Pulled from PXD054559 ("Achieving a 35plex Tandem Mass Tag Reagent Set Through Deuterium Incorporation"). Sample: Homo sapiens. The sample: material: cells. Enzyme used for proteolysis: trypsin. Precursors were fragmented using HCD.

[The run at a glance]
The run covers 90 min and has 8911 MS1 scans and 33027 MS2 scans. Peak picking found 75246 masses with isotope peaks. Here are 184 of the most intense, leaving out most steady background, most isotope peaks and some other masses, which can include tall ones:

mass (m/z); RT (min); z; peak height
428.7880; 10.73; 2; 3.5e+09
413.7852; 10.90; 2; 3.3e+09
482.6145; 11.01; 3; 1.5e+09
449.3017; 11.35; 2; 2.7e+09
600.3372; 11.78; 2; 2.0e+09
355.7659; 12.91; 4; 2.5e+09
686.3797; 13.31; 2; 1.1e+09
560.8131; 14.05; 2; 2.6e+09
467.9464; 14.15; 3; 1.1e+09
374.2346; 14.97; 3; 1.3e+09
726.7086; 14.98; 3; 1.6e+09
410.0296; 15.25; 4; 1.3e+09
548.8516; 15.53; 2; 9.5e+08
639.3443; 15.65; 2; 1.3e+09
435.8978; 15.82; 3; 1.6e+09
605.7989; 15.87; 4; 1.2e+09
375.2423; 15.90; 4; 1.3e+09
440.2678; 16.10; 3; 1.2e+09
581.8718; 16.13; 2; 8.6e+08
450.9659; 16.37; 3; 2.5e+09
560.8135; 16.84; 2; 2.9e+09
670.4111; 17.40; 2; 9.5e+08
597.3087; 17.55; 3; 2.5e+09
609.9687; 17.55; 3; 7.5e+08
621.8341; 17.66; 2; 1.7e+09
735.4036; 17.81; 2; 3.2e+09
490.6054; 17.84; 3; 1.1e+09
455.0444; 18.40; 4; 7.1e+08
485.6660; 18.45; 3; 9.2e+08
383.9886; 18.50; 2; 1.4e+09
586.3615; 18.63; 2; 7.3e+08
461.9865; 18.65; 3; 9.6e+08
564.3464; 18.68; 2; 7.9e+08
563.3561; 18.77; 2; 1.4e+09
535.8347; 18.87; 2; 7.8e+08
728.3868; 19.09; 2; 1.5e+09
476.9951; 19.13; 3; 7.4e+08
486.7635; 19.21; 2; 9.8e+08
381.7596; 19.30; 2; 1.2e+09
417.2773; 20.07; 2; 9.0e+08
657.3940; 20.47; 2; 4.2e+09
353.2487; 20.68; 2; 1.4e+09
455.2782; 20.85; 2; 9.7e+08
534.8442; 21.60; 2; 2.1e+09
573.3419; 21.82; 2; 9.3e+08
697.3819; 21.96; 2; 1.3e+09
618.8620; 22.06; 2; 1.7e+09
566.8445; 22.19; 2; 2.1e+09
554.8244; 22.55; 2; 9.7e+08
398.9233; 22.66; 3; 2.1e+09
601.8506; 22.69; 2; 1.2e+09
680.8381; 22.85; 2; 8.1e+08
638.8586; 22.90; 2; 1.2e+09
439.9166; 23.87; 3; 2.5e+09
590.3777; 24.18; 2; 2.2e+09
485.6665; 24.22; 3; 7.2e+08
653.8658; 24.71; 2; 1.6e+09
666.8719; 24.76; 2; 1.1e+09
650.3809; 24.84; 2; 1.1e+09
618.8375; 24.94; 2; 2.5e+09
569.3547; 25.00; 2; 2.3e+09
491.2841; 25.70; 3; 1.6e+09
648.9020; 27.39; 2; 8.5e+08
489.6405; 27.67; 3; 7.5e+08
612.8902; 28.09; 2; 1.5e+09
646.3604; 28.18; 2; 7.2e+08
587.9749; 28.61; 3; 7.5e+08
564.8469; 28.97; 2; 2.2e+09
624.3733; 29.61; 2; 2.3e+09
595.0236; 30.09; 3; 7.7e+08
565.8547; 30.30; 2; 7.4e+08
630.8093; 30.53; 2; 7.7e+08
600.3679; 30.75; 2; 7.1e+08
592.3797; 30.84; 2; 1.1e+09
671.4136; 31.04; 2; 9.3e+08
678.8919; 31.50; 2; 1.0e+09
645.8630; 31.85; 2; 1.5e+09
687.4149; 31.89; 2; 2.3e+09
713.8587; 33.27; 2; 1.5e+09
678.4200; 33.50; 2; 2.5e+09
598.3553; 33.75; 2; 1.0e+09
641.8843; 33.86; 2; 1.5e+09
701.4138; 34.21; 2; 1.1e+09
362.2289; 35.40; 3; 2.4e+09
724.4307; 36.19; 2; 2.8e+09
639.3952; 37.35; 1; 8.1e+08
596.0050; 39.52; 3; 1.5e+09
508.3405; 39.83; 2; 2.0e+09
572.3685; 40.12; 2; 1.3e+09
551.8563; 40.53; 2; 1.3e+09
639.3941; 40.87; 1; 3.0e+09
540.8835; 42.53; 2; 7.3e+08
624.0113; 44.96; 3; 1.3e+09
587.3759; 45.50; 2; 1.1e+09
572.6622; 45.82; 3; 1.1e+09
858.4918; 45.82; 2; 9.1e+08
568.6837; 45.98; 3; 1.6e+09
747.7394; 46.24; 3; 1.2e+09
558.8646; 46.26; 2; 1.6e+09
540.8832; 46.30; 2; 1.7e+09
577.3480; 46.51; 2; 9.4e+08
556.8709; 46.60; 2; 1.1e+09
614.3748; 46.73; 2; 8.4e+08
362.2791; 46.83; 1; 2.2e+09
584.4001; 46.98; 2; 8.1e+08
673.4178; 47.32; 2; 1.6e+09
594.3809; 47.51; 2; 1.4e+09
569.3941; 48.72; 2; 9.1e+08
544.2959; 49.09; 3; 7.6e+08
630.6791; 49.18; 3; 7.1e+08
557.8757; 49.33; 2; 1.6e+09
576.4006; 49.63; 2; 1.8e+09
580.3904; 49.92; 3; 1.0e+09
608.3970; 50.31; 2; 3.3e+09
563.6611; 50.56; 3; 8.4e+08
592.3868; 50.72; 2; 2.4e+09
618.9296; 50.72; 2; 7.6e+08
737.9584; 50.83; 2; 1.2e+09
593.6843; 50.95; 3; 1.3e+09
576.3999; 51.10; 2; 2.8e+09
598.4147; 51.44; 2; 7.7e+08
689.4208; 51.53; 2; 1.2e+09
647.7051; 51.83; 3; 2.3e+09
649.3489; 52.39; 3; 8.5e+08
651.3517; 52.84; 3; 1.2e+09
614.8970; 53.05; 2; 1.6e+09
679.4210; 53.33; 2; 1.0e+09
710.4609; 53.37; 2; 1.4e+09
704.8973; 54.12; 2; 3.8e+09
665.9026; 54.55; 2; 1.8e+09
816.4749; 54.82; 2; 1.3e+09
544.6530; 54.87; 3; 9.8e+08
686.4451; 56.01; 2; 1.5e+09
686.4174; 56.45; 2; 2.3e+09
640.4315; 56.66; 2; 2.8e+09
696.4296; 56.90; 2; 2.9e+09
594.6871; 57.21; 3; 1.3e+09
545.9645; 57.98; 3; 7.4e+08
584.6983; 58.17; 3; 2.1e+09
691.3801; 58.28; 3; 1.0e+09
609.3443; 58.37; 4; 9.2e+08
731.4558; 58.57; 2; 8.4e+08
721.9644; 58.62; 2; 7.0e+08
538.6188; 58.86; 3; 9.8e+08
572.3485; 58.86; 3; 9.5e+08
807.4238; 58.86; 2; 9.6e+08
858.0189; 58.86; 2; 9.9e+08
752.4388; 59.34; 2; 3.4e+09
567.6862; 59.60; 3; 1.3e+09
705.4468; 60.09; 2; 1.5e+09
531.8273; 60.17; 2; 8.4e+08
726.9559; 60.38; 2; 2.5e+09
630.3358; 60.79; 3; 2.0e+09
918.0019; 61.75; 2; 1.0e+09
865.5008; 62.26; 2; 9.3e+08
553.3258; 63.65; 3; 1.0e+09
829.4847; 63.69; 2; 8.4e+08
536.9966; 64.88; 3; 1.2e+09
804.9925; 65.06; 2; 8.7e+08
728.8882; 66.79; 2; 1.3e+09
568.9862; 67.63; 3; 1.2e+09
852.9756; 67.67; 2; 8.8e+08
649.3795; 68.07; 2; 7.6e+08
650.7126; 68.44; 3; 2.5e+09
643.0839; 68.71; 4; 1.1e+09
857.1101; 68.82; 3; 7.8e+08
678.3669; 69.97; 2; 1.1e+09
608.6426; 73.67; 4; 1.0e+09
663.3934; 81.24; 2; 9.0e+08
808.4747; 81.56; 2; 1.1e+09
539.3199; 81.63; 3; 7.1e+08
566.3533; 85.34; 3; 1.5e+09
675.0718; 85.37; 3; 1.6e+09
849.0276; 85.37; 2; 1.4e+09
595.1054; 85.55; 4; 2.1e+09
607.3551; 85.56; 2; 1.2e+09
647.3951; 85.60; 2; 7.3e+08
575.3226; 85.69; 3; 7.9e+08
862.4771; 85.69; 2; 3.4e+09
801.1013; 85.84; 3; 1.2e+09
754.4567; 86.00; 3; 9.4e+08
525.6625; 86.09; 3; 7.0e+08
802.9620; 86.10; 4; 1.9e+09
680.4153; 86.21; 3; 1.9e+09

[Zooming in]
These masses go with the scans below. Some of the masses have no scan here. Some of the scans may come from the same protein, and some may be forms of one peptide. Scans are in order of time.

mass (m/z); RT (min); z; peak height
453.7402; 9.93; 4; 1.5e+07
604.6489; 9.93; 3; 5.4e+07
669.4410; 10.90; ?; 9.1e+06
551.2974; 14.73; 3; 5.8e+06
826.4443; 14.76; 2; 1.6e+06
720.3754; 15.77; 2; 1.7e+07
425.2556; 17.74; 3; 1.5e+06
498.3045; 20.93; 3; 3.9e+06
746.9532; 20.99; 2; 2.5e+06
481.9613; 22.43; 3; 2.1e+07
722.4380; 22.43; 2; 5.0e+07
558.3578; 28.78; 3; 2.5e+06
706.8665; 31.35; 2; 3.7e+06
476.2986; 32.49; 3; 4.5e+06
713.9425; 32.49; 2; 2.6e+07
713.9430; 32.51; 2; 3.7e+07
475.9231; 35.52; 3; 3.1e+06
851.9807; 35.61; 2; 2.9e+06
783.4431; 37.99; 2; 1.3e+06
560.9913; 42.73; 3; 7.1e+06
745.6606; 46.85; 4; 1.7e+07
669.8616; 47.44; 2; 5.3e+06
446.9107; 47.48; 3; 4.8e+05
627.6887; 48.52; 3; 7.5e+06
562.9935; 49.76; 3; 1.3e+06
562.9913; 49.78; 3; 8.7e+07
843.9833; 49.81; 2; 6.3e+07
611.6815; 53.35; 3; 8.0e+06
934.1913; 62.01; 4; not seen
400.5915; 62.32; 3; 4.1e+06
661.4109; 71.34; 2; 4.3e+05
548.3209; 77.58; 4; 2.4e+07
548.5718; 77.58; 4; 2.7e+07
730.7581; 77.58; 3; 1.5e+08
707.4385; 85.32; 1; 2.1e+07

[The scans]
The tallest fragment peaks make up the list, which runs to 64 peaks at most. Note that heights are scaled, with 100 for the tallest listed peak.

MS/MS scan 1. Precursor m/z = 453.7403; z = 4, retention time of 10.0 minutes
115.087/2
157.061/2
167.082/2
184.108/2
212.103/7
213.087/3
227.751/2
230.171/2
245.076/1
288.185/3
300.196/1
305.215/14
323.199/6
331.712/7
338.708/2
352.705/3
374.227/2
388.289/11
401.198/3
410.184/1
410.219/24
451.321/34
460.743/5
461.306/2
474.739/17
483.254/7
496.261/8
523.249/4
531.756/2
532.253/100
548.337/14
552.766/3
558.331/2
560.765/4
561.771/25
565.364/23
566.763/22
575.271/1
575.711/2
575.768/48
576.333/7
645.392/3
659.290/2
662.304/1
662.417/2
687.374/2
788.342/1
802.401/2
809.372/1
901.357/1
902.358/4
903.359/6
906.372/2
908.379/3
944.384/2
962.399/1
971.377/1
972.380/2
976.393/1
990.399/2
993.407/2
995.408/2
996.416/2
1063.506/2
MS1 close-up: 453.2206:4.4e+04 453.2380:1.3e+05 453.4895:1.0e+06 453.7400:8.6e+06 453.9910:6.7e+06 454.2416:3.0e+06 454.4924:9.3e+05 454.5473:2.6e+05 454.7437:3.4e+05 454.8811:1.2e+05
Marked peaks:
- 451.321: y1 +K[TMTpro]
- 565.364: y2 +N
- 662.417: y3 +P
- 331.712: y3^2
- 288.185: b2^2 +[TMTpro]-RN
- 352.705: b3^2 +E
- 410.219: b4^2 +D
- 474.739: b5^2 +E
- 1063.506: b6 +D
- 532.253: b6^2
- 575.768: b7^2 +S
- 548.337: y2-NH3
- 645.392: y3-NH3
- 323.199: y3-NH3^2
- 558.331: b2-NH3
- 687.374: b3-NH3
- 802.401: b4-NH3
- 523.249: b6-H2O^2
- 566.763: b7-H2O^2
- 184.108: int. PN-CO
- 212.103: int. PN
- 245.076: int. ED
- 305.215: cleaved tag
Best hit: [TMTpro]-RNEDEDSPNK[TMTpro]
Probability correct: 0.99

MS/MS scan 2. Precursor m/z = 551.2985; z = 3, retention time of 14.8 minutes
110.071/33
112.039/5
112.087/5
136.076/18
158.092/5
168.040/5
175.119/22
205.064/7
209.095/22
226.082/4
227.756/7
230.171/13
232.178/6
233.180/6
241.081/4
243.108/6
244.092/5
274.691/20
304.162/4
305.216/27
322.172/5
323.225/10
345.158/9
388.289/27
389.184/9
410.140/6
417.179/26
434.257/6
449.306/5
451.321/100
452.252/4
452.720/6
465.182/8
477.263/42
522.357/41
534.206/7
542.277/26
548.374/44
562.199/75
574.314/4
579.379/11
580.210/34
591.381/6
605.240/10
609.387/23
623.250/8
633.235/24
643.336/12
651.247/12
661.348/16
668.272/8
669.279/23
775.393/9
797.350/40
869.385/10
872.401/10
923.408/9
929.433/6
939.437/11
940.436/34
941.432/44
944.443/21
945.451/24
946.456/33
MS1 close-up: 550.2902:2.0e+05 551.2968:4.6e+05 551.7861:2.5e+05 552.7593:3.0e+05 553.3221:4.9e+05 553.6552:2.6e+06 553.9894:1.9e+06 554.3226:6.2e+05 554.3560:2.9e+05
Marked peaks:
- 451.321: y1 +K[TMTpro]
- 548.374: y2 +P
- 274.691: y2^2
- 477.263: b2 +[TMTpro]-GD
- 574.314: b3 +P
- 661.348: b4 +S
- 775.393: b5 +N
- 643.336: b4-H2O
- 305.216: cleaved tag
Best hit: [TMTpro]-GDPSNEEAPK[TMTpro]
Probability correct: 0.99

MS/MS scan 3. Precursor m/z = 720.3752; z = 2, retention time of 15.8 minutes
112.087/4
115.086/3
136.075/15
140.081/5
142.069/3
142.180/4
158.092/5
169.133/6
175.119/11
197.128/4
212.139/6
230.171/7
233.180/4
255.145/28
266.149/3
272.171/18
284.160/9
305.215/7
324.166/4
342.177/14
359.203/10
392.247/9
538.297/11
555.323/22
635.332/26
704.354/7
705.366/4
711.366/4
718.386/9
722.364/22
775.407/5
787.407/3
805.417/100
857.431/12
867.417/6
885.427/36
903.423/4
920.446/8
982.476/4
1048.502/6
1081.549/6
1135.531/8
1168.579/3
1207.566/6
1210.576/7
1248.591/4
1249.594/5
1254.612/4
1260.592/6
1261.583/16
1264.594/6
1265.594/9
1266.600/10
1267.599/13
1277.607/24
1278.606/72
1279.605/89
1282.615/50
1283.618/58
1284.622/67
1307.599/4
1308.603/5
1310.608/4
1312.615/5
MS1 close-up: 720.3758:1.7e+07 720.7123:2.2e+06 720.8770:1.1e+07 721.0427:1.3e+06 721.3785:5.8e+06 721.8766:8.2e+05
Marked peaks:
- 175.119: y1 +R
- 272.171: y2 +P
- 359.203: y3 +S
- 555.323: y5 +PV
- 718.386: y6 +Y
- 805.417: y7 +S
- 920.446: y8 +D
- 1048.502: y9 +Q
- 392.247: b1 +[TMTpro]-S
- 635.332: b3 +QD
- 722.364: b4 +S
- 885.427: b5 +Y
- 982.476: b6 +P
- 1081.549: b7 +V
- 1168.579: b8 +S
- 158.092: y1-NH3
- 255.145: y2-NH3
- 342.177: y3-NH3
- 538.297: y5-NH3
- 787.407: y7-H2O
- 903.423: y8-NH3
- 704.354: b4-H2O
- 867.417: b5-H2O
- 857.431: a5
- 711.366: p-H2O^2
- 169.133: int. PV-CO
- 197.128: int. PV
- 266.149: int. PVS-H2O
- 284.160: int. PVS
- 112.087: imm. R-NH3
- 136.075: imm. Y
- 305.215: cleaved tag
Best hit: [TMTpro]-SQDSYPVSPR
Probability correct: 0.99

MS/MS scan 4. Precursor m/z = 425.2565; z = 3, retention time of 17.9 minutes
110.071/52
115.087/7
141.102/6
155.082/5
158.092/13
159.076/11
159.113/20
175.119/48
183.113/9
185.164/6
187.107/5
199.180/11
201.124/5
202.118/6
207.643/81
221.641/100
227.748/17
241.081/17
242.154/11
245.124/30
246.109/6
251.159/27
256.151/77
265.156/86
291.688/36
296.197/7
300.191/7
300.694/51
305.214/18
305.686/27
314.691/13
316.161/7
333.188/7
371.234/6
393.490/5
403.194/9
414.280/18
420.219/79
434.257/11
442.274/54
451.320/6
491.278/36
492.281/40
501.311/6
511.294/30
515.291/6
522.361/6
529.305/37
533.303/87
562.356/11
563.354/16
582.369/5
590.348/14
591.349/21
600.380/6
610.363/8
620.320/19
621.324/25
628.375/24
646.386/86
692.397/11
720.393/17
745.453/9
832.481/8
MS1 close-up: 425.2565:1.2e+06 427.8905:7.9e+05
Marked peaks:
- 175.119: y1 +R
- 333.188: y3 +AS
- 420.219: y4 +S
- 533.303: y5 +L
- 646.386: y6 +L
- 745.453: y7 +V
- 832.481: y8 +S
- 442.274: b1 +[TMTpro]-H
- 221.641: b1^2
- 529.305: b2 +S
- 265.156: b2^2
- 628.375: b3 +V
- 314.691: b3^2
- 371.234: b4^2 +L
- 158.092: y1-NH3
- 245.124: y2-NH3
- 316.161: y3-NH3
- 403.194: y4-NH3
- 515.291: y5-H2O
- 511.294: b2-H2O
- 256.151: b2-H2O^2
- 610.363: b3-H2O
- 305.686: b3-H2O^2
- 414.280: a1
- 501.311: a2
- 600.380: a3
- 159.076: int. SA
- 159.113: int. SV-CO
- 183.113: int. LS-H2O
- 187.107: int. SV
- 201.124: int. LS
- 246.109: int. SAS
- 300.191: int. SVL
- 110.071: imm. H
- 305.214: cleaved tag
Best hit: [TMTpro]-HSVLLSASR
Probability correct: 0.99

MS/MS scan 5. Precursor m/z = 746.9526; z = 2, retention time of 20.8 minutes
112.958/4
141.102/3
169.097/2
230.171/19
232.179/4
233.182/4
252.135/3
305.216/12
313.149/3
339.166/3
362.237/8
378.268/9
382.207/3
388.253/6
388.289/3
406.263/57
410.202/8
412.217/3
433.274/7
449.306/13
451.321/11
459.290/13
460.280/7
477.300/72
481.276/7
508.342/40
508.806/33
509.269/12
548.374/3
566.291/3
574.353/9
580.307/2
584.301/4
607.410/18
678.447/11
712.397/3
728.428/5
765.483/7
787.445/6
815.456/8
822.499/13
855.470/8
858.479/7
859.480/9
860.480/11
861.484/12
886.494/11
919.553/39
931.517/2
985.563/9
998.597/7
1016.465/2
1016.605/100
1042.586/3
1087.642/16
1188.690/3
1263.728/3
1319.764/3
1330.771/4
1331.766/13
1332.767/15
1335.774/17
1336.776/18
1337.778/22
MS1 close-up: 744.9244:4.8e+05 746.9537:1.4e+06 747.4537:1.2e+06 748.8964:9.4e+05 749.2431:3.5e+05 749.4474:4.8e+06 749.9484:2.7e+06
Marked peaks:
- 451.321: y1 +K[TMTpro]
- 508.342: y2 +G
- 607.410: y3 +V
- 678.447: y4 +A
- 765.483: y5 +S
- 822.499: y6 +G
- 919.553: y7 +P
- 460.280: y7^2
- 1016.605: y8 +P
- 508.806: y8^2
- 1087.642: y9 +A
- 406.263: b1 +[TMTpro]-T
- 477.300: b2 +A
- 574.353: b3 +P
- 728.428: b5 +PG
- 815.456: b6 +S
- 886.494: b7 +A
- 985.563: b8 +V
- 1042.586: b9 +G
- 998.597: y8-H2O
- 459.290: b2-H2O
- 378.268: a1
- 449.306: a2
- 141.102: int. AP-CO
- 169.097: int. AP
- 252.135: int. PPG
- 313.149: int. PGSA
- 339.166: int. PPGS
- 410.202: int. PPGSA
- 412.217: int. PGSAV
- 509.269: int. PPGSAV
- 305.216: cleaved tag
Best hit: [TMTpro]-TAPPGSAVGK[TMTpro]
Probability correct: 0.99

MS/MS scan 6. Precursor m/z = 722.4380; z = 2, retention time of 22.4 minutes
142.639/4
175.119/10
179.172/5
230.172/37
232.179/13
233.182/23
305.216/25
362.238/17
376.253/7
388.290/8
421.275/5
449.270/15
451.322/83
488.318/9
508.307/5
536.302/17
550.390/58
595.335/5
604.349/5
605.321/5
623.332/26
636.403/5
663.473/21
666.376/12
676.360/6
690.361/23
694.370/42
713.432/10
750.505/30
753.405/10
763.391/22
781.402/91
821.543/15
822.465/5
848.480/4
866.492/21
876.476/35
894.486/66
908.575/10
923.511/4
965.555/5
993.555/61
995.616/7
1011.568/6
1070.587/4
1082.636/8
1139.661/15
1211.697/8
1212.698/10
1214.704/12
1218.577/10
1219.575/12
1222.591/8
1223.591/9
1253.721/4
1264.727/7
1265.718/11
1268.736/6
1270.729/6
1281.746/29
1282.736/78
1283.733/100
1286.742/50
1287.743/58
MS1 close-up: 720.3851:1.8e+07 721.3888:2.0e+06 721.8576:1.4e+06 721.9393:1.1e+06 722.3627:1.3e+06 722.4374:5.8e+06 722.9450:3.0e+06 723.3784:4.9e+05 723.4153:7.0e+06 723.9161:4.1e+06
Marked peaks:
- 451.322: y1 +K[TMTpro]
- 550.390: y2 +V
- 663.473: y3 +I
- 750.505: y4 +S
- 821.543: y5 +A
- 908.575: y6 +S
- 995.616: y7 +S
- 1082.636: y8 +S
- 362.238: b1 +[TMTpro]-G
- 449.270: b2 +S
- 536.302: b3 +S
- 623.332: b4 +S
- 694.370: b5 +A
- 781.402: b6 +S
- 894.486: b7 +I
- 993.555: b8 +V
- 605.321: b4-H2O
- 676.360: b5-H2O
- 763.391: b6-H2O
- 876.476: b7-H2O
- 421.275: a2
- 508.307: a3
- 595.335: a4
- 666.376: a5
- 753.405: a6
- 866.492: a7
- 965.555: a8
- 713.432: p-H2O^2
- 305.216: cleaved tag
Best hit: [TMTpro]-GSSSASIVK[TMTpro]
Probability correct: 0.99

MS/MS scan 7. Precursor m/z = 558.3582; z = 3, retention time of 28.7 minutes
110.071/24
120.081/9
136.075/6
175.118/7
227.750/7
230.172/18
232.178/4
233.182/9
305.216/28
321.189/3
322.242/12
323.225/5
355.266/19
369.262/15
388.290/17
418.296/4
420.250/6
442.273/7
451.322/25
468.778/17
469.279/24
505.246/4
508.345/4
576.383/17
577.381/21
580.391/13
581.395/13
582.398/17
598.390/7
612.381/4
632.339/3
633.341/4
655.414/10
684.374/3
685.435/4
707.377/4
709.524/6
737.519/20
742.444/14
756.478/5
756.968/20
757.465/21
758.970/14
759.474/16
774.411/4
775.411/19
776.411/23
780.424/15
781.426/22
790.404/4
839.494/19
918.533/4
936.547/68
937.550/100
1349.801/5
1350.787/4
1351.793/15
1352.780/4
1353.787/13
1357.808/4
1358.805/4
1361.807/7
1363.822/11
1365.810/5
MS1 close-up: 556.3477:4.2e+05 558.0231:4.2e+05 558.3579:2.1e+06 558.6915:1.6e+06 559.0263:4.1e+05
Marked peaks:
- 451.322: y1 +K[TMTpro]
- 598.390: y2 +F
- 655.414: y3 +G
- 742.444: y4 +S
- 839.494: y5 +P
- 420.250: y5^2
- 936.547: y6 +P
- 468.778: y6^2
- 737.519: b1 +[TMTpro]-K[TMTpro]
- 369.262: b1^2
- 918.533: y6-H2O
- 709.524: a1
- 120.081: imm. F
- 305.216: cleaved tag
Best hit: [TMTpro]-K[TMTpro]PPSGFK[TMTpro]
Probability correct: 0.99

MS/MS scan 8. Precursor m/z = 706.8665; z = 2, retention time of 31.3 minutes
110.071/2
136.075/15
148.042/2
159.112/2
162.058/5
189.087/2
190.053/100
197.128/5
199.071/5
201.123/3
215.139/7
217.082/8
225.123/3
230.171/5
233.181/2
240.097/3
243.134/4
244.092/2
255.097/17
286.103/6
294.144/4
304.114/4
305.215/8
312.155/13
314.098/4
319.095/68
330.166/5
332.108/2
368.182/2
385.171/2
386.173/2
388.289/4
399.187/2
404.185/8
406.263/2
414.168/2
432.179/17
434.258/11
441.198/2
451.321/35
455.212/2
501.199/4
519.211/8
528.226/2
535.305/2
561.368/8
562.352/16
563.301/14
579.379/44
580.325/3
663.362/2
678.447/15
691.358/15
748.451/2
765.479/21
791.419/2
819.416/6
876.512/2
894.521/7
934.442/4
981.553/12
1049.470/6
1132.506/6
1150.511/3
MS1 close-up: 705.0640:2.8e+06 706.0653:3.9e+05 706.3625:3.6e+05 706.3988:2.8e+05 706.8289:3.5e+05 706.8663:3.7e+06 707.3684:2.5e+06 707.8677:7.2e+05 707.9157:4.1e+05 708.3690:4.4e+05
Marked peaks:
- 451.321: y1 +K[TMTpro]
- 579.379: y2 +Q
- 678.447: y3 +V
- 765.479: y4 +S
- 894.521: y5 +E
- 981.553: y6 +S
- 190.053: b1 +[Acetyl]-M[Oxidation]
- 319.095: b2 +E
- 432.179: b3 +L
- 519.211: b4 +S
- 561.368: y2-H2O
- 562.352: y2-NH3
- 748.451: y4-NH3
- 876.512: y5-H2O
- 255.097: b2-CH4SO
- 368.182: b3-CH4SO
- 414.168: b3-H2O
- 455.212: b4-CH4SO
- 501.199: b4-H2O
- 162.058: a1
- 404.185: a3
- 189.087: int. SE-CO
- 199.071: int. SE-H2O
- 201.123: int. LS
- 215.139: int. EL-CO
- 217.082: int. SE
- 225.123: int. EL-H2O
- 243.134: int. EL
- 286.103: int. SES-H2O
- 304.114: int. SES
- 312.155: int. ELS-H2O
- 330.166: int. ELS
- 305.215: cleaved tag
Best hit: [Acetyl]-M[Oxidation]ELSESVQK[TMTpro]
Probability correct: 0.99

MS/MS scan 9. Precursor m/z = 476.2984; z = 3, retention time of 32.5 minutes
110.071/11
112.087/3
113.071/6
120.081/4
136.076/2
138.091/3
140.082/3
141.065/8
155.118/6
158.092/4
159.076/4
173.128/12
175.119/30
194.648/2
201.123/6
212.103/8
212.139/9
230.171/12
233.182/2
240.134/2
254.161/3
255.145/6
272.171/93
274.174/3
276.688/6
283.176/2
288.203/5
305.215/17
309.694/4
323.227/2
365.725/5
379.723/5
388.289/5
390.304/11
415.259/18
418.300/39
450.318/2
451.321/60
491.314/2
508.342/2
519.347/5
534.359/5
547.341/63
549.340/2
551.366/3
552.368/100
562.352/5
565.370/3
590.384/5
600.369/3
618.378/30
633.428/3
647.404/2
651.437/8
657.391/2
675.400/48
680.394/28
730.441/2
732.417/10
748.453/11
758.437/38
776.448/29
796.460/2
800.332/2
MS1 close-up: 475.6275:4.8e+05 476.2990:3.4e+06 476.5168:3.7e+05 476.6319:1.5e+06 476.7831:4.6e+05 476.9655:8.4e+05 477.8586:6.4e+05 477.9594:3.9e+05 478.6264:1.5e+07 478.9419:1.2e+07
Marked peaks:
- 451.321: y1 +K[TMTpro]
- 552.368: y2 +T
- 276.688: y2^2
- 651.437: y3 +V
- 418.300: b1 +[TMTpro]-L
- 547.341: b2 +E
- 618.378: b3 +A
- 675.400: b4 +G
- 776.448: b5 +T
- 534.359: y2-H2O
- 633.428: y3-H2O
- 600.369: b3-H2O
- 657.391: b4-H2O
- 758.437: b5-H2O
- 390.304: a1
- 519.347: a2
- 590.384: a3
- 647.404: a4
- 748.453: a5
- 141.065: int. GT-H2O
- 159.076: int. GT
- 173.128: int. TV-CO
- 201.123: int. TV
- 305.215: cleaved tag
Best hit: [TMTpro]-LEAGTVTK[TMTpro]
Probability correct: 0.99

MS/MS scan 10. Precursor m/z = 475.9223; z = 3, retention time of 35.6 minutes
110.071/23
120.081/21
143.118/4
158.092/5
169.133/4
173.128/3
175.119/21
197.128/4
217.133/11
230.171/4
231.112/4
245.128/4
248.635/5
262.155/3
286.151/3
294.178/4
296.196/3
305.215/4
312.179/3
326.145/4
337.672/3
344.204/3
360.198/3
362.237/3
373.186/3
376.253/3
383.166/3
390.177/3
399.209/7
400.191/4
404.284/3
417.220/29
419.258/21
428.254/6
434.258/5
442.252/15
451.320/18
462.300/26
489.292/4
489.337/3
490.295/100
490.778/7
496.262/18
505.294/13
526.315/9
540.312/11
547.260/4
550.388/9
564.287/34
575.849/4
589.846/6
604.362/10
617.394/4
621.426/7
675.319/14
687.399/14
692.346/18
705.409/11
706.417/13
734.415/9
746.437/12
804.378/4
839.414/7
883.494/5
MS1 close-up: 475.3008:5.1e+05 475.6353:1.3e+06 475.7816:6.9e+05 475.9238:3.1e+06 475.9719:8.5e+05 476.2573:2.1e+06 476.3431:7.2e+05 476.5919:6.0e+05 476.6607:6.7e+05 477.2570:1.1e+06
Marked peaks:
- 175.119: y1 +R
- 360.198: y3 +GQ
- 417.220: y4 +G
- 564.287: y5 +F
- 692.346: y6 +Q
- 839.414: y7 +F
- 362.237: b1 +[TMTpro]-G
- 419.258: b2 +G
- 490.295: b3 +A
- 734.415: b5 +PF
- 158.092: y1-NH3
- 286.151: y2-NH3
- 399.209: y4-H2O
- 400.191: y4-NH3
- 547.260: y5-NH3
- 675.319: y6-NH3
- 462.300: a3
- 706.417: a5
- 217.133: int. PF-CO
- 245.128: int. PF
- 373.186: int. PFQ
- 390.177: int. QFGG
- 120.081: imm. F
- 305.215: cleaved tag
Best hit: [TMTpro]-GGAPFQFGGQR
Probability correct: 0.99

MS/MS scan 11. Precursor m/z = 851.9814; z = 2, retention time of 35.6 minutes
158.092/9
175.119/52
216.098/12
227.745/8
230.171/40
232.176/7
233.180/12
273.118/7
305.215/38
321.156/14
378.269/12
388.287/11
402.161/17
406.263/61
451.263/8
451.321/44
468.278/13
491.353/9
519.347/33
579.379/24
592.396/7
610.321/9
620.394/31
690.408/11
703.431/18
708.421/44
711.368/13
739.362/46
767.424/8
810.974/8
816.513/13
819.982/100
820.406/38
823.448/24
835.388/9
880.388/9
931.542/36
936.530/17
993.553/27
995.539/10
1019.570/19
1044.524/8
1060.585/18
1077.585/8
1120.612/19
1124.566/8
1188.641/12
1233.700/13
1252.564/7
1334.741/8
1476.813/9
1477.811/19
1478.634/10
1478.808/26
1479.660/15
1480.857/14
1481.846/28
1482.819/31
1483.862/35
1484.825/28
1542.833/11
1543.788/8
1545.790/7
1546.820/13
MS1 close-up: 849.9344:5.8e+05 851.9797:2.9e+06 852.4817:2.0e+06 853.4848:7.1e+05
Marked peaks:
- 451.321: y1 +K[TMTpro]
- 579.379: y2 +Q
- 708.421: y3 +E
- 823.448: y4 +D
- 936.530: y5 +L
- 406.263: b1 +[TMTpro]-T
- 519.347: b2 +I
- 620.394: b3 +T
- 767.424: b4 +M[Oxidation]
- 995.539: b6 +LD
- 690.408: y3-H2O
- 1019.570: y6-CH4SO
- 1120.612: y7-CH4SO
- 1233.700: y8-CH4SO
- 703.431: b4-CH4SO
- 816.513: b5-CH4SO
- 931.542: b6-CH4SO
- 1060.585: b7-CH4SO
- 1188.641: b8-CH4SO
- 378.269: a1
- 491.353: a2
- 592.396: a3
- 819.982: p-CH4SO^2
- 305.215: cleaved tag
Best hit: [TMTpro]-TITM[Oxidation]LDEQK[TMTpro]
Probability correct: 0.99

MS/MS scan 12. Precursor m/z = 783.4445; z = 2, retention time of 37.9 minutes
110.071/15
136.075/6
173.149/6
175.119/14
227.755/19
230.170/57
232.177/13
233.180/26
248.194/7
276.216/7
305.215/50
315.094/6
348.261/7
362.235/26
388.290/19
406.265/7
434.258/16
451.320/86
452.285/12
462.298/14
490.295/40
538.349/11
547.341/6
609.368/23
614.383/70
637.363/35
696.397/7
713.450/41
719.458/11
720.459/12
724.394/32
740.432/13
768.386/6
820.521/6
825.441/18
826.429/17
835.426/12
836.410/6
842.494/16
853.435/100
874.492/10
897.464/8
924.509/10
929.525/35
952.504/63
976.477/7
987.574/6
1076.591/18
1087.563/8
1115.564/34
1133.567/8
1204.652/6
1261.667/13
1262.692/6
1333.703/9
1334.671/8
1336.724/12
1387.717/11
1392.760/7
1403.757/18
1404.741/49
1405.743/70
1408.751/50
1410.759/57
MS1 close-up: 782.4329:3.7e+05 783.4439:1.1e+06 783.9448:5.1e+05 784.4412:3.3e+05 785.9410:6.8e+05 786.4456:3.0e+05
Marked peaks:
- 451.320: y1 +K[TMTpro]
- 614.383: y2 +Y
- 713.450: y3 +V
- 842.494: y4 +E
- 929.525: y5 +S
- 1076.591: y6 +F
- 1204.652: y7 +Q
- 362.235: b1 +[TMTpro]-G
- 490.295: b2 +Q
- 637.363: b3 +F
- 724.394: b4 +S
- 853.435: b5 +E
- 952.504: b6 +V
- 1115.564: b7 +Y
- 835.426: b5-H2O
- 836.410: b5-NH3
- 462.298: a2
- 609.368: a3
- 696.397: a4
- 825.441: a5
- 924.509: a6
- 136.075: imm. Y
- 305.215: cleaved tag
Best hit: [TMTpro]-GQFSEVYK[TMTpro]
Probability correct: 0.99

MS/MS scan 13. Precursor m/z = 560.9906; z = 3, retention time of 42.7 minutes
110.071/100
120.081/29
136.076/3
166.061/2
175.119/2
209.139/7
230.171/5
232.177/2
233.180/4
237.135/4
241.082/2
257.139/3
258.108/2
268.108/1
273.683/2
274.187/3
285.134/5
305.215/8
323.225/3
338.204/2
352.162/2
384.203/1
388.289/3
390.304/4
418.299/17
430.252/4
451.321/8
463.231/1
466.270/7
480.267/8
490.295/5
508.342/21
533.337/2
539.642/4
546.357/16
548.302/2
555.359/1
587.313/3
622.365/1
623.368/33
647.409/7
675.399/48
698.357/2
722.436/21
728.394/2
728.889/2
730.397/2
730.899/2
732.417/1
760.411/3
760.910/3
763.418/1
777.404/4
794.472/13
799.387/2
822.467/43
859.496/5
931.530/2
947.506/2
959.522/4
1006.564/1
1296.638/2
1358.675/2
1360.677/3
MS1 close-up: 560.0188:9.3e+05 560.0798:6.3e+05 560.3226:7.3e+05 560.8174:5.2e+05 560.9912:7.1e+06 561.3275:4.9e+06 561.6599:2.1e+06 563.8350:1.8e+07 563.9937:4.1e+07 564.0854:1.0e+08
Marked peaks:
- 451.321: y1 +K[TMTpro]
- 508.342: y2 +G
- 623.368: y3 +D
- 722.436: y4 +V
- 859.496: y5 +H
- 430.252: y5^2
- 1006.564: y6 +F
- 418.299: b1 +[TMTpro]-I
- 546.357: b2 +Q
- 675.399: b3 +E
- 822.467: b4 +F
- 959.522: b5 +H
- 480.267: b5^2
- 587.313: b7^2 +VD
- 390.304: a1
- 647.409: a3
- 794.472: a4
- 931.530: a5
- 209.139: int. HV-CO
- 237.135: int. HV
- 257.139: int. FH-CO
- 258.108: int. QE
- 285.134: int. FH
- 352.162: int. HVD
- 384.203: int. FHV
- 110.071: imm. H
- 120.081: imm. F
- 305.215: cleaved tag
Best hit: [TMTpro]-IQEFHVDGK[TMTpro]
Probability correct: 0.99

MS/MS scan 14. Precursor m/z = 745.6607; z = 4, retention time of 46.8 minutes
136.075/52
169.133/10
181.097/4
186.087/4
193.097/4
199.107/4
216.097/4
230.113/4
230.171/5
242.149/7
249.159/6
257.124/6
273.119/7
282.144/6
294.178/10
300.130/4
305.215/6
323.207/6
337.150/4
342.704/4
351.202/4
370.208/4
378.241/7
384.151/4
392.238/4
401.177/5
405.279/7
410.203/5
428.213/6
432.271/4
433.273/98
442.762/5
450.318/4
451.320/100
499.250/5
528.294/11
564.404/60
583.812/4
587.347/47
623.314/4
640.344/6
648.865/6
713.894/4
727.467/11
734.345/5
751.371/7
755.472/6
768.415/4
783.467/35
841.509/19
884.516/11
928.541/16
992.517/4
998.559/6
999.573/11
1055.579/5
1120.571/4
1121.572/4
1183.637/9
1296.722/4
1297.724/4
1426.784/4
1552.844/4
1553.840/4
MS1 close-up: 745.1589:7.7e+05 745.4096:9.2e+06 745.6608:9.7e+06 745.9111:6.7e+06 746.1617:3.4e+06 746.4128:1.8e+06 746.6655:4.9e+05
Marked peaks:
- 451.320: y1 +K[TMTpro]
- 564.404: y2 +I
- 727.467: y3 +Y
- 841.509: y5 +GG
- 928.541: y6 +S
- 999.573: y7 +A
- 1426.784: y12
- 713.894: y12^2
- 433.273: b1 +[TMTpro]-Q
- 587.347: b3 +PG
- 783.467: b5 +PV
- 884.516: b6 +T
- 998.559: b7 +N
- 1055.579: b8 +G
- 1183.637: b9 +Q
- 1296.722: b10 +L
- 1552.844: b12 +QQ
- 405.279: a1
- 755.472: a5
- 181.097: int. PT-H2O
- 186.087: int. GQ
- 199.107: int. PT
- 216.097: int. TN
- 230.113: int. TGA
- 242.149: int. QL
- 257.124: int. QQ
- 273.119: int. TNG
- 300.130: int. NGQ
- 351.202: int. PGPV
- 370.208: int. QLQ
- 401.177: int. TNGQ
- 428.213: int. QPTT
- 499.250: int. PTTGAA
- 136.075: imm. Y
- 305.215: cleaved tag
- 1297.724: b10 M+1
- 1553.840: b12 M+1
Best hit: [TMTpro]-QPGPVTNGQLQQPTTGAASGGYIK[TMTpro] as its M+1 isotope
Probability correct: 0.98

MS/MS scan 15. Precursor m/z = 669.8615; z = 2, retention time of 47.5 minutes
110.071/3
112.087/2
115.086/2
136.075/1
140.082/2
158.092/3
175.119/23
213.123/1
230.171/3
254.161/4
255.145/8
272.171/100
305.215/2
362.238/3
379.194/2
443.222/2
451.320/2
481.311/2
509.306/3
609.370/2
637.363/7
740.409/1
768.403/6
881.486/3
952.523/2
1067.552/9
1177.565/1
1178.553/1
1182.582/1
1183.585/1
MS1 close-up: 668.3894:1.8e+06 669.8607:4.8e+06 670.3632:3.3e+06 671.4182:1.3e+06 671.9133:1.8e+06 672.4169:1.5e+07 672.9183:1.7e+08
Marked peaks:
- 175.119: y1 +R
- 272.171: y2 +P
- 362.238: b1 +[TMTpro]-G
- 509.306: b2 +F
- 637.363: b3 +Q
- 768.403: b4 +M
- 881.486: b5 +L
- 952.523: b6 +A
- 1067.552: b7 +D
- 158.092: y1-NH3
- 254.161: y2-H2O
- 255.145: y2-NH3
- 481.311: a2
- 609.370: a3
- 740.409: a4
- 112.087: imm. R-NH3
- 305.215: cleaved tag
Best hit: [TMTpro]-GFQMLADPR
Probability correct: 0.99

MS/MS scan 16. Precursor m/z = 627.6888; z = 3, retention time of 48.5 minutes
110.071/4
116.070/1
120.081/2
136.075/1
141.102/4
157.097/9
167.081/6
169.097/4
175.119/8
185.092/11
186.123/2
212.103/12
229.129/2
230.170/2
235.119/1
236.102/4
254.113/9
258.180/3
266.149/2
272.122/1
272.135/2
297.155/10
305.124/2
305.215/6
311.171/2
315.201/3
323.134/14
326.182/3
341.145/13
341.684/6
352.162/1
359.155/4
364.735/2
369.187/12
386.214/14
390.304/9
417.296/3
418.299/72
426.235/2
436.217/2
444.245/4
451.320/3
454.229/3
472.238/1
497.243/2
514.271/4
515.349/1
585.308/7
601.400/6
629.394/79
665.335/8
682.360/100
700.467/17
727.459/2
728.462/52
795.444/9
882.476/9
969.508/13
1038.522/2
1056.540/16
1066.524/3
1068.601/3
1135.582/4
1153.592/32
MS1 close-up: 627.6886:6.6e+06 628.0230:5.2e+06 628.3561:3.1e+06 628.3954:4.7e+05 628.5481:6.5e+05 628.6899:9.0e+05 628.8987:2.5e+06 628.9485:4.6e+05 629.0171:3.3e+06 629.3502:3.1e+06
Marked peaks:
- 175.119: y1 +R
- 386.214: y3 +PN
- 514.271: y4 +Q
- 585.308: y5 +A
- 682.360: y6 +P
- 341.684: y6^2
- 795.444: y7 +L
- 882.476: y8 +S
- 969.508: y9 +S
- 1056.540: y10 +S
- 1153.592: y11 +P
- 418.299: b1 +[TMTpro]-L
- 515.349: b2 +P
- 629.394: b3 +N
- 728.462: b4 +V
- 272.135: y2-NH3
- 369.187: y3-NH3
- 497.243: y4-NH3
- 665.335: y6-NH3
- 1038.522: y10-H2O
- 1135.582: y11-H2O
- 1068.601: b8-H2O
- 390.304: a1
- 601.400: a3
- 700.467: a4
- 141.102: int. PA-CO
- 157.097: int. PS-CO
- 167.081: int. PS-H2O
- 169.097: int. PA
- 185.092: int. PS
- 212.103: int. PN
- 254.113: int. PSS-H2O
- 272.122: int. PSS
- 297.155: int. PAQ
- 311.171: int. PNV
- 359.155: int. PSSS
- 472.238: int. PSSSL
- 305.215: cleaved tag
Best hit: [TMTpro]-LPNVPSSSLPAQPNR
Probability correct: 0.99

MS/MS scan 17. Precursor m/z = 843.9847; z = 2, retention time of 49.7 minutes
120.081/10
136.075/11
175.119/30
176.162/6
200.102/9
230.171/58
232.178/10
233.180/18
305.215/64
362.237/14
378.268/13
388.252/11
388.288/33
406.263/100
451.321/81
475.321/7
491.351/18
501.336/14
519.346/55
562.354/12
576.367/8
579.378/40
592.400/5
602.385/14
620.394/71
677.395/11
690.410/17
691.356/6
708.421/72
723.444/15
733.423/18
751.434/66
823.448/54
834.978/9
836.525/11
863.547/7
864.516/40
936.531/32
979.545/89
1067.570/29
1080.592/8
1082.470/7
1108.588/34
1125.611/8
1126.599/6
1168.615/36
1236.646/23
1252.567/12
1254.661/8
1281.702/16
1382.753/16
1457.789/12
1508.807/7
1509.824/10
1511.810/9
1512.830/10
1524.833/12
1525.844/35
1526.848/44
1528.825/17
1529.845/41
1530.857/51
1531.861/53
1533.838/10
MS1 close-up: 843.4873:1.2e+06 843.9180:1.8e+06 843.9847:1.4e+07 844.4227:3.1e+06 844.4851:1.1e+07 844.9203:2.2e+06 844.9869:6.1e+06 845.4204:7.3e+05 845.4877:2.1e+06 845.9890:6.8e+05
Against scan 11, this peptide measures about 15.99 Da lighter. The peaks in common include that scan's b1, b2, b3, y1, y2, y3, y4 and y5. Shifted by that mass: scan 11's b4 to 751.434, b6 to 979.545.
Marked peaks:
- 451.321: y1 +K[TMTpro]
- 579.378: y2 +Q
- 708.421: y3 +E
- 823.448: y4 +D
- 936.531: y5 +L
- 1067.570: y6 +M
- 1168.615: y7 +T
- 1281.702: y8 +I
- 406.263: b1 +[TMTpro]-T
- 519.346: b2 +I
- 620.394: b3 +T
- 751.434: b4 +M
- 864.516: b5 +L
- 979.545: b6 +D
- 1108.588: b7 +E
- 1236.646: b8 +Q
- 562.354: y2-NH3
- 690.410: y3-H2O
- 501.336: b2-H2O
- 602.385: b3-H2O
- 733.423: b4-H2O
- 378.268: a1
- 491.351: a2
- 592.400: a3
- 723.444: a4
- 836.525: a5
- 1080.592: a7
- 834.978: p-H2O^2
- 305.215: cleaved tag
Best hit: [TMTpro]-TITMLDEQK[TMTpro]
Probability correct: 0.99

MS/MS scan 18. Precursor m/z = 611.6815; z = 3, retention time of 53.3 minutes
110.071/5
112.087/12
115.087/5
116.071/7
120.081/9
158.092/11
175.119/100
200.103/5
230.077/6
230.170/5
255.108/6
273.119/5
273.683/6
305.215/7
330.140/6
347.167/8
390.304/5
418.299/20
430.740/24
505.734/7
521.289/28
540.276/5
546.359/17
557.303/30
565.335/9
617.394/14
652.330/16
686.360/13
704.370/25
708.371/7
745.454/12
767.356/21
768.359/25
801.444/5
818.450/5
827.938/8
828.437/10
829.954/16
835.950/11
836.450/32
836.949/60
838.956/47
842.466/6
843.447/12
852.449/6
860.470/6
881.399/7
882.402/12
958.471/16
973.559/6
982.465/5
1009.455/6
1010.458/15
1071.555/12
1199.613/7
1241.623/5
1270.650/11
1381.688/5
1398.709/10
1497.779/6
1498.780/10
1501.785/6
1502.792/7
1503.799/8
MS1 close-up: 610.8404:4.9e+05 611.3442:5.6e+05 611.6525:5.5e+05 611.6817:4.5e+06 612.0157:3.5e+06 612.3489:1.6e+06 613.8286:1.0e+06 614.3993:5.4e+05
Marked peaks:
- 175.119: y1 +R
- 347.167: y3 +GD
- 557.303: y5 +PI
- 704.370: y6 +F
- 860.470: y7 +R
- 430.740: y7^2
- 708.371: y12^2
- 418.299: b1 +[TMTpro]-I
- 546.359: b2 +Q
- 617.394: b3 +A
- 745.454: b4 +Q
- 973.559: b6 +ID
- 565.335: b7^2 +R
- 829.954: b12^2
- 158.092: y1-NH3
- 273.119: y2-NH3
- 330.140: y3-NH3
- 540.276: y5-NH3
- 686.360: y6-H2O
- 842.466: y7-H2O
- 843.447: y7-NH3
- 958.471: y8-NH3
- 1071.555: y9-NH3
- 1199.613: y10-NH3
- 1270.650: y11-NH3
- 1398.709: y12-NH3
- 390.304: a1
- 200.103: int. QA
- 112.087: imm. R-NH3
- 120.081: imm. F
- 305.215: cleaved tag
Best hit: [TMTpro]-IQAQIDRFPIGDR
Probability correct: 0.99

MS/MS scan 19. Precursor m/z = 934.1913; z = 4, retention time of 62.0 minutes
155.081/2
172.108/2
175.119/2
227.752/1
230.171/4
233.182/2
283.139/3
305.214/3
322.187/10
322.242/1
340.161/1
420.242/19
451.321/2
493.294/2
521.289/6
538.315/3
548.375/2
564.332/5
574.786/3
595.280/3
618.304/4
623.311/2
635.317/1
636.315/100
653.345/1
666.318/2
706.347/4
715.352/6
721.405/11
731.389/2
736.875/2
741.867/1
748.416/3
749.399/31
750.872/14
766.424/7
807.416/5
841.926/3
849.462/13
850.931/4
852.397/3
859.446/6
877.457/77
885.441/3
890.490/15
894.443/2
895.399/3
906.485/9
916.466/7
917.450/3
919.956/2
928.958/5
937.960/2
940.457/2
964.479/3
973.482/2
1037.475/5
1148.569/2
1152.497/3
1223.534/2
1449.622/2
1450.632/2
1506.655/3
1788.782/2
Marked peaks:
- 175.119: y1 +R
- 322.187: y2 +F
- 595.280: y5 +SAD
- 666.318: y6 +A
- 852.397: y7 +W
- 1037.475: y9 +GQ
- 1152.497: y10 +D
- 1223.534: y11 +A
- 1449.622: y13 +PE
- 1506.655: y14 +G
- 1788.782: y17 +PGQ
- 420.242: b1 +[TMTpro]-D
- 1148.569: b7
- 574.786: b7^2
- 623.311: b8^2 +P
- 715.352: b10^2 +PS
- 750.872: b11^2 +A
- 807.416: b12^2 +L
- 850.931: b13^2 +S
- 894.443: b14^2 +S
- 937.960: b15^2 +S
- 973.482: b16^2 +A
- 706.347: b10-H2O^2
- 741.867: b11-H2O^2
- 841.926: b13-H2O^2
- 885.441: b14-H2O^2
- 928.958: b15-H2O^2
- 964.479: b16-H2O^2
- 283.139: int. PGQ
- 340.161: int. PGQG
- 305.214: cleaved tag
- 1450.632: y13 M+1
Best hit: [TMTpro]-DRWEEAGPPSALSSSAPGQGPEADGQWASADFR
Probability correct: 0.99

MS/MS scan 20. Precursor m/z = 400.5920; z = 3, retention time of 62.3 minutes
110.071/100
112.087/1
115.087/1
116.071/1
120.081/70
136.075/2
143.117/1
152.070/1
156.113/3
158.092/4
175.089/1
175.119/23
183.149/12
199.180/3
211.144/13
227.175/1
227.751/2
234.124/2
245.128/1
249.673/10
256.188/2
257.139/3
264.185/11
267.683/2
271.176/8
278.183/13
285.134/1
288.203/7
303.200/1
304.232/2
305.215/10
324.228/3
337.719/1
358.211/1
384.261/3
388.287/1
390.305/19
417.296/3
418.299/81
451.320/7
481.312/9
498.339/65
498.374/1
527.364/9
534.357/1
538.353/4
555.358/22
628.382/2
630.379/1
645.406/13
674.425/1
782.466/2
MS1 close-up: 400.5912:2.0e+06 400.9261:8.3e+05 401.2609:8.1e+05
Marked peaks:
- 175.119: y1 +R
- 288.203: y2 +L
- 498.339: y4 +PL
- 249.673: y4^2
- 645.406: y5 +F
- 782.466: y6 +H
- 418.299: b1 +[TMTpro]-L
- 555.358: b2 +H
- 278.183: b2^2
- 158.092: y1-NH3
- 271.176: y2-NH3
- 384.261: y3-NH3
- 481.312: y4-NH3
- 628.382: y5-NH3
- 390.305: a1
- 527.364: a2
- 674.425: a3
- 183.149: int. PL-CO
- 199.180: int. LL-CO
- 211.144: int. PL
- 227.175: int. LL
- 245.128: int. FP
- 257.139: int. HF-CO
- 285.134: int. HF
- 324.228: int. PLL
- 358.211: int. FPL
- 110.071: imm. H
- 112.087: imm. R-NH3
- 120.081: imm. F
- 305.215: cleaved tag
Best hit: [TMTpro]-LHFPLLR
Probability correct: 0.99

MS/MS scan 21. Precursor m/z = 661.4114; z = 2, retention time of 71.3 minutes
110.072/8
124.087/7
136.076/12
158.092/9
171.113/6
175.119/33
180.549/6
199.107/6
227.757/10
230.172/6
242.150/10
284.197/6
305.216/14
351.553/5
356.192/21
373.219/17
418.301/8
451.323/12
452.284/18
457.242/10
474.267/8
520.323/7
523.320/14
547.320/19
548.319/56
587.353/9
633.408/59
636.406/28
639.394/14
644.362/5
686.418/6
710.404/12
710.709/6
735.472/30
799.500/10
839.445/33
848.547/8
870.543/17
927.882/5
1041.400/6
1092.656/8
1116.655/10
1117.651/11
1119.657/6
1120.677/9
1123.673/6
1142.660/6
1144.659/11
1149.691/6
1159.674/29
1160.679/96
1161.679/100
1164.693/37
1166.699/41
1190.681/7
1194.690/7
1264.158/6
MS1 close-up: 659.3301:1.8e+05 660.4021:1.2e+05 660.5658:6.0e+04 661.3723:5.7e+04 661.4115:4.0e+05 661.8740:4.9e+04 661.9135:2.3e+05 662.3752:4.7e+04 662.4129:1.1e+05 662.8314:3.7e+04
Marked peaks:
- 175.119: y1 +R
- 373.219: y3 +PT
- 474.267: y4 +T
- 587.353: y5 +L
- 686.418: y6 +V
- 799.500: y7 +L
- 870.543: y8 +A
- 452.284: b1 +[TMTpro]-F
- 523.320: b2 +A
- 636.406: b3 +L
- 735.472: b4 +V
- 848.547: b5 +L
- 158.092: y1-NH3
- 356.192: y3-NH3
- 457.242: y4-NH3
- 284.197: int. ALV
- 305.216: cleaved tag
Best hit: [TMTpro]-FALVLTPTR
Probability correct: 0.99

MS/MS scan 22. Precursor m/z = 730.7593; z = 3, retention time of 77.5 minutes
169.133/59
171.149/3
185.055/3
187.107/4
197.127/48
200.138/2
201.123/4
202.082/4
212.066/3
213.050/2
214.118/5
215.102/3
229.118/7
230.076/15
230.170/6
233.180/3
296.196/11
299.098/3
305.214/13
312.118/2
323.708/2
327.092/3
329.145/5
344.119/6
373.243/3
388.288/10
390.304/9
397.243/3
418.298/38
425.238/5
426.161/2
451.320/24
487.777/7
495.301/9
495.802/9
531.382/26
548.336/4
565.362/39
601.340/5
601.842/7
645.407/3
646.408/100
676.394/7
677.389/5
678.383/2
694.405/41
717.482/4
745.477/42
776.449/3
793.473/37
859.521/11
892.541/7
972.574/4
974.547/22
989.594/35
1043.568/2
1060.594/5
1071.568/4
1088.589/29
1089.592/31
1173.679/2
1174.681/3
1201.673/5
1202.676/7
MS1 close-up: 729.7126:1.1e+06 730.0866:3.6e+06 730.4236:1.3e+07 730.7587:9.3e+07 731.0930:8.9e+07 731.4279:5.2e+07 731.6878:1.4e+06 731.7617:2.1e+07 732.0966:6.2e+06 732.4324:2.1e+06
Marked peaks:
- 451.320: y1 +K[TMTpro]
- 565.362: y2 +N
- 694.405: y3 +E
- 793.473: y4 +V
- 397.243: y4^2
- 892.541: y5 +V
- 989.594: y6 +P
- 495.301: y6^2
- 418.298: b1 +[TMTpro]-I
- 531.382: b2 +L
- 646.408: b3 +D
- 745.477: b4 +V
- 859.521: b5 +N
- 974.547: b6 +D
- 1088.589: b7 +N
- 1201.673: b8 +I
- 548.336: y2-NH3
- 676.394: y3-H2O
- 776.449: y4-NH3
- 972.574: y6-NH3
- 1071.568: b7-NH3
- 390.304: a1
- 717.482: a4
- 1060.594: a7
- 1173.679: a8
- 169.133: int. PV-CO
- 187.107: int. DV-CO
- 197.127: int. PV
- 201.123: int. LD-CO
- 202.082: int. ND-CO
- 214.118: int. VN
- 215.102: int. DV
- 229.118: int. LD
- 230.076: int. ND
- 296.196: int. PVV
- 329.145: int. DVN
- 344.119: int. NDN
- 425.238: int. PVVE
- 305.214: cleaved tag
- 495.802: y6^2 M+1
- 1089.592: b7 M+1
- 1202.676: b8 M+1
Best hit: [TMTpro]-ILDVNDNIPVVENK[TMTpro]
Probability correct: 0.99

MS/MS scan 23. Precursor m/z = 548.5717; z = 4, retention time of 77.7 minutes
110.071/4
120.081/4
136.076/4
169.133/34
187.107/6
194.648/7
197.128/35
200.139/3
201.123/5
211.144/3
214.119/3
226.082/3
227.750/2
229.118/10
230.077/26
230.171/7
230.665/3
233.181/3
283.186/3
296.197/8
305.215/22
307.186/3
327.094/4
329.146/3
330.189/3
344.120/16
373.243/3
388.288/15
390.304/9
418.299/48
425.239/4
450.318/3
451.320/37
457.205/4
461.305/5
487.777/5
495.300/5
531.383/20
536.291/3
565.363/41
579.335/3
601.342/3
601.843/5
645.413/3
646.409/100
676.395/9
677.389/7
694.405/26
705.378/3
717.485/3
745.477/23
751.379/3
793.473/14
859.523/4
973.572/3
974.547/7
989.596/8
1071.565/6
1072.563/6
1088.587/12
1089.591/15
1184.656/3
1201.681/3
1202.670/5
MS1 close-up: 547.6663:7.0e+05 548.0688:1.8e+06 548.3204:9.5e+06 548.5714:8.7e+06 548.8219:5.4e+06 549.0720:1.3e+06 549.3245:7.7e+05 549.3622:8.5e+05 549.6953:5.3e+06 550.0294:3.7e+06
Marked peaks:
- 451.320: y1 +K[TMTpro]
- 565.363: y2 +N
- 283.186: y2^2
- 694.405: y3 +E
- 793.473: y4 +V
- 989.596: y6 +PV
- 495.300: y6^2
- 418.299: b1 +[TMTpro]-I
- 531.383: b2 +L
- 646.409: b3 +D
- 745.477: b4 +V
- 859.523: b5 +N
- 974.547: b6 +D
- 1088.587: b7 +N
- 1201.681: b8 +I
- 676.395: y3-H2O
- 1071.565: b7-NH3
- 1184.656: b8-NH3
- 390.304: a1
- 717.485: a4
- 169.133: int. PV-CO
- 197.128: int. PV
- 201.123: int. LD-CO
- 211.144: int. IP
- 214.119: int. VN
- 229.118: int. LD
- 230.077: int. ND
- 296.197: int. PVV
- 329.146: int. DVN
- 344.120: int. NDN
- 425.239: int. PVVE
- 457.205: int. NDNI
- 305.215: cleaved tag
- 1072.563: b7-NH3 M+1
- 1089.591: b7 M+1
Best hit: [TMTpro]-ILDVNDNIPVVENK[TMTpro] as its M+1 isotope
Probability correct: 0.99

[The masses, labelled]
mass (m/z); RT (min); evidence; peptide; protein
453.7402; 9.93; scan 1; [TMTpro]-RNEDEDSPNK[TMTpro]; RPL31
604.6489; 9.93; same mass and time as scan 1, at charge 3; [TMTpro]-RNEDEDSPNK[TMTpro]; RPL31
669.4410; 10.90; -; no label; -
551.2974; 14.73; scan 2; [TMTpro]-GDPSNEEAPK[TMTpro]; DIDO1
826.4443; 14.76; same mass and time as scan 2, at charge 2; [TMTpro]-GDPSNEEAPK[TMTpro]; DIDO1
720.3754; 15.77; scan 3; [TMTpro]-SQDSYPVSPR; RANBP9
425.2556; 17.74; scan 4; [TMTpro]-HSVLLSASR; WEE1
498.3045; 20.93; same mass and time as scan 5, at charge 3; [TMTpro]-TAPPGSAVGK[TMTpro]; DIDO1
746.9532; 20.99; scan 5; [TMTpro]-TAPPGSAVGK[TMTpro]; DIDO1
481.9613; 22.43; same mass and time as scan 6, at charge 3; [TMTpro]-GSSSASIVK[TMTpro]; DSG2
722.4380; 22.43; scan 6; [TMTpro]-GSSSASIVK[TMTpro]; DSG2
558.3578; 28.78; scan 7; [TMTpro]-K[TMTpro]PPSGFK[TMTpro]; DIDO1 (or a close relative)
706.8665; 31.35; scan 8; [Acetyl]-M[Oxidation]ELSESVQK[TMTpro]; COMMD3
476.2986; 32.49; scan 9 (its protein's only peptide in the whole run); [TMTpro]-LEAGTVTK[TMTpro]; ARPIN (or a close relative) (rests on one peptide)
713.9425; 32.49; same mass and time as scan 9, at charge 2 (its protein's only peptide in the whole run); [TMTpro]-LEAGTVTK[TMTpro]; ARPIN (or a close relative) (rests on one peptide)
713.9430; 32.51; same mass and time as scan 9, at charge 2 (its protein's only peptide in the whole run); [TMTpro]-LEAGTVTK[TMTpro]; ARPIN (or a close relative) (rests on one peptide)
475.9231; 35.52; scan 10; [TMTpro]-GGAPFQFGGQR; DIDO1
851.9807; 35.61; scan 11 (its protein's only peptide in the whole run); [TMTpro]-TITM[Oxidation]LDEQK[TMTpro]; SNAP23 (rests on one peptide)
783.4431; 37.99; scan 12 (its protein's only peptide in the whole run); [TMTpro]-GQFSEVYK[TMTpro]; NEK6 (rests on one peptide)
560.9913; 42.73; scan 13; [TMTpro]-IQEFHVDGK[TMTpro]; SETX
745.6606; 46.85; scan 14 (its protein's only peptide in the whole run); [TMTpro]-QPGPVTNGQLQQPTTGAASGGYIK[TMTpro] as its M+1 isotope; SNAP23 (rests on one peptide)
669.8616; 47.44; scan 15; [TMTpro]-GFQMLADPR; COMMD3
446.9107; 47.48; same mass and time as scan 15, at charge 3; [TMTpro]-GFQMLADPR; COMMD3
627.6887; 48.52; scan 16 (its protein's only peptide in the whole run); [TMTpro]-LPNVPSSSLPAQPNR; CHMP4C (rests on one peptide)
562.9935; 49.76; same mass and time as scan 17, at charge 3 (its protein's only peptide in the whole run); [TMTpro]-TITMLDEQK[TMTpro]; SNAP23 (rests on one peptide)
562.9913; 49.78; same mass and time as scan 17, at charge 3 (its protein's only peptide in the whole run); [TMTpro]-TITMLDEQK[TMTpro]; SNAP23 (rests on one peptide)
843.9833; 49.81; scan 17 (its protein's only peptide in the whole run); [TMTpro]-TITMLDEQK[TMTpro]; SNAP23 (rests on one peptide)
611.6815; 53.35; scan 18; [TMTpro]-IQAQIDRFPIGDR; RANBP9
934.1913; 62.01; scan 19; [TMTpro]-DRWEEAGPPSALSSSAPGQGPEADGQWASADFR; DIDO1
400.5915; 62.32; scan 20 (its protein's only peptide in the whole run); [TMTpro]-LHFPLLR; ASB6 (rests on one peptide)
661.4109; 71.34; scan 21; [TMTpro]-FALVLTPTR; DDX47
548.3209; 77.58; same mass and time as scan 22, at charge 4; [TMTpro]-ILDVNDNIPVVENK[TMTpro]; DSG2
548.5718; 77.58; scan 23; [TMTpro]-ILDVNDNIPVVENK[TMTpro] as its M+1 isotope; DSG2
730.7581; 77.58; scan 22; [TMTpro]-ILDVNDNIPVVENK[TMTpro]; DSG2
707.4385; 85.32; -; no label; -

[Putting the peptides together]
- Scans 2, 5, 7, 10 and 19: 5 peptides of Death-inducer obliterator 1 (DIDO1, Q9BTC0). These scans cover residues 5-14, 550-559, 585-591, 1883-1893 and 2039-2071 of its 2240 residues. 1 of the peptides could also come from a close relative.
- Scans 3 and 18: 2 peptides of Ran-binding protein 9 (RANBP9, Q96S59). These scans cover residues 349-361 and 470-479 of its 729 residues.
- Scans 6, 22 and 23: 2 peptides of Desmoglein-2 (DSG2, Q14126). These scans cover residues 262-275 and 698-706 of its 1118 residues.
- Scans 8 and 15: 2 peptides of COMM domain-containing protein 3 (COMMD3, Q9UBI1). These scans cover residues 1-18 of its 195 residues.
- Scans 11, 14 and 17: 2 peptides of Synaptosomal-associated protein 23 (SNAP23, O00161). These scans cover residues 41-49 and 118-141 of its 211 residues.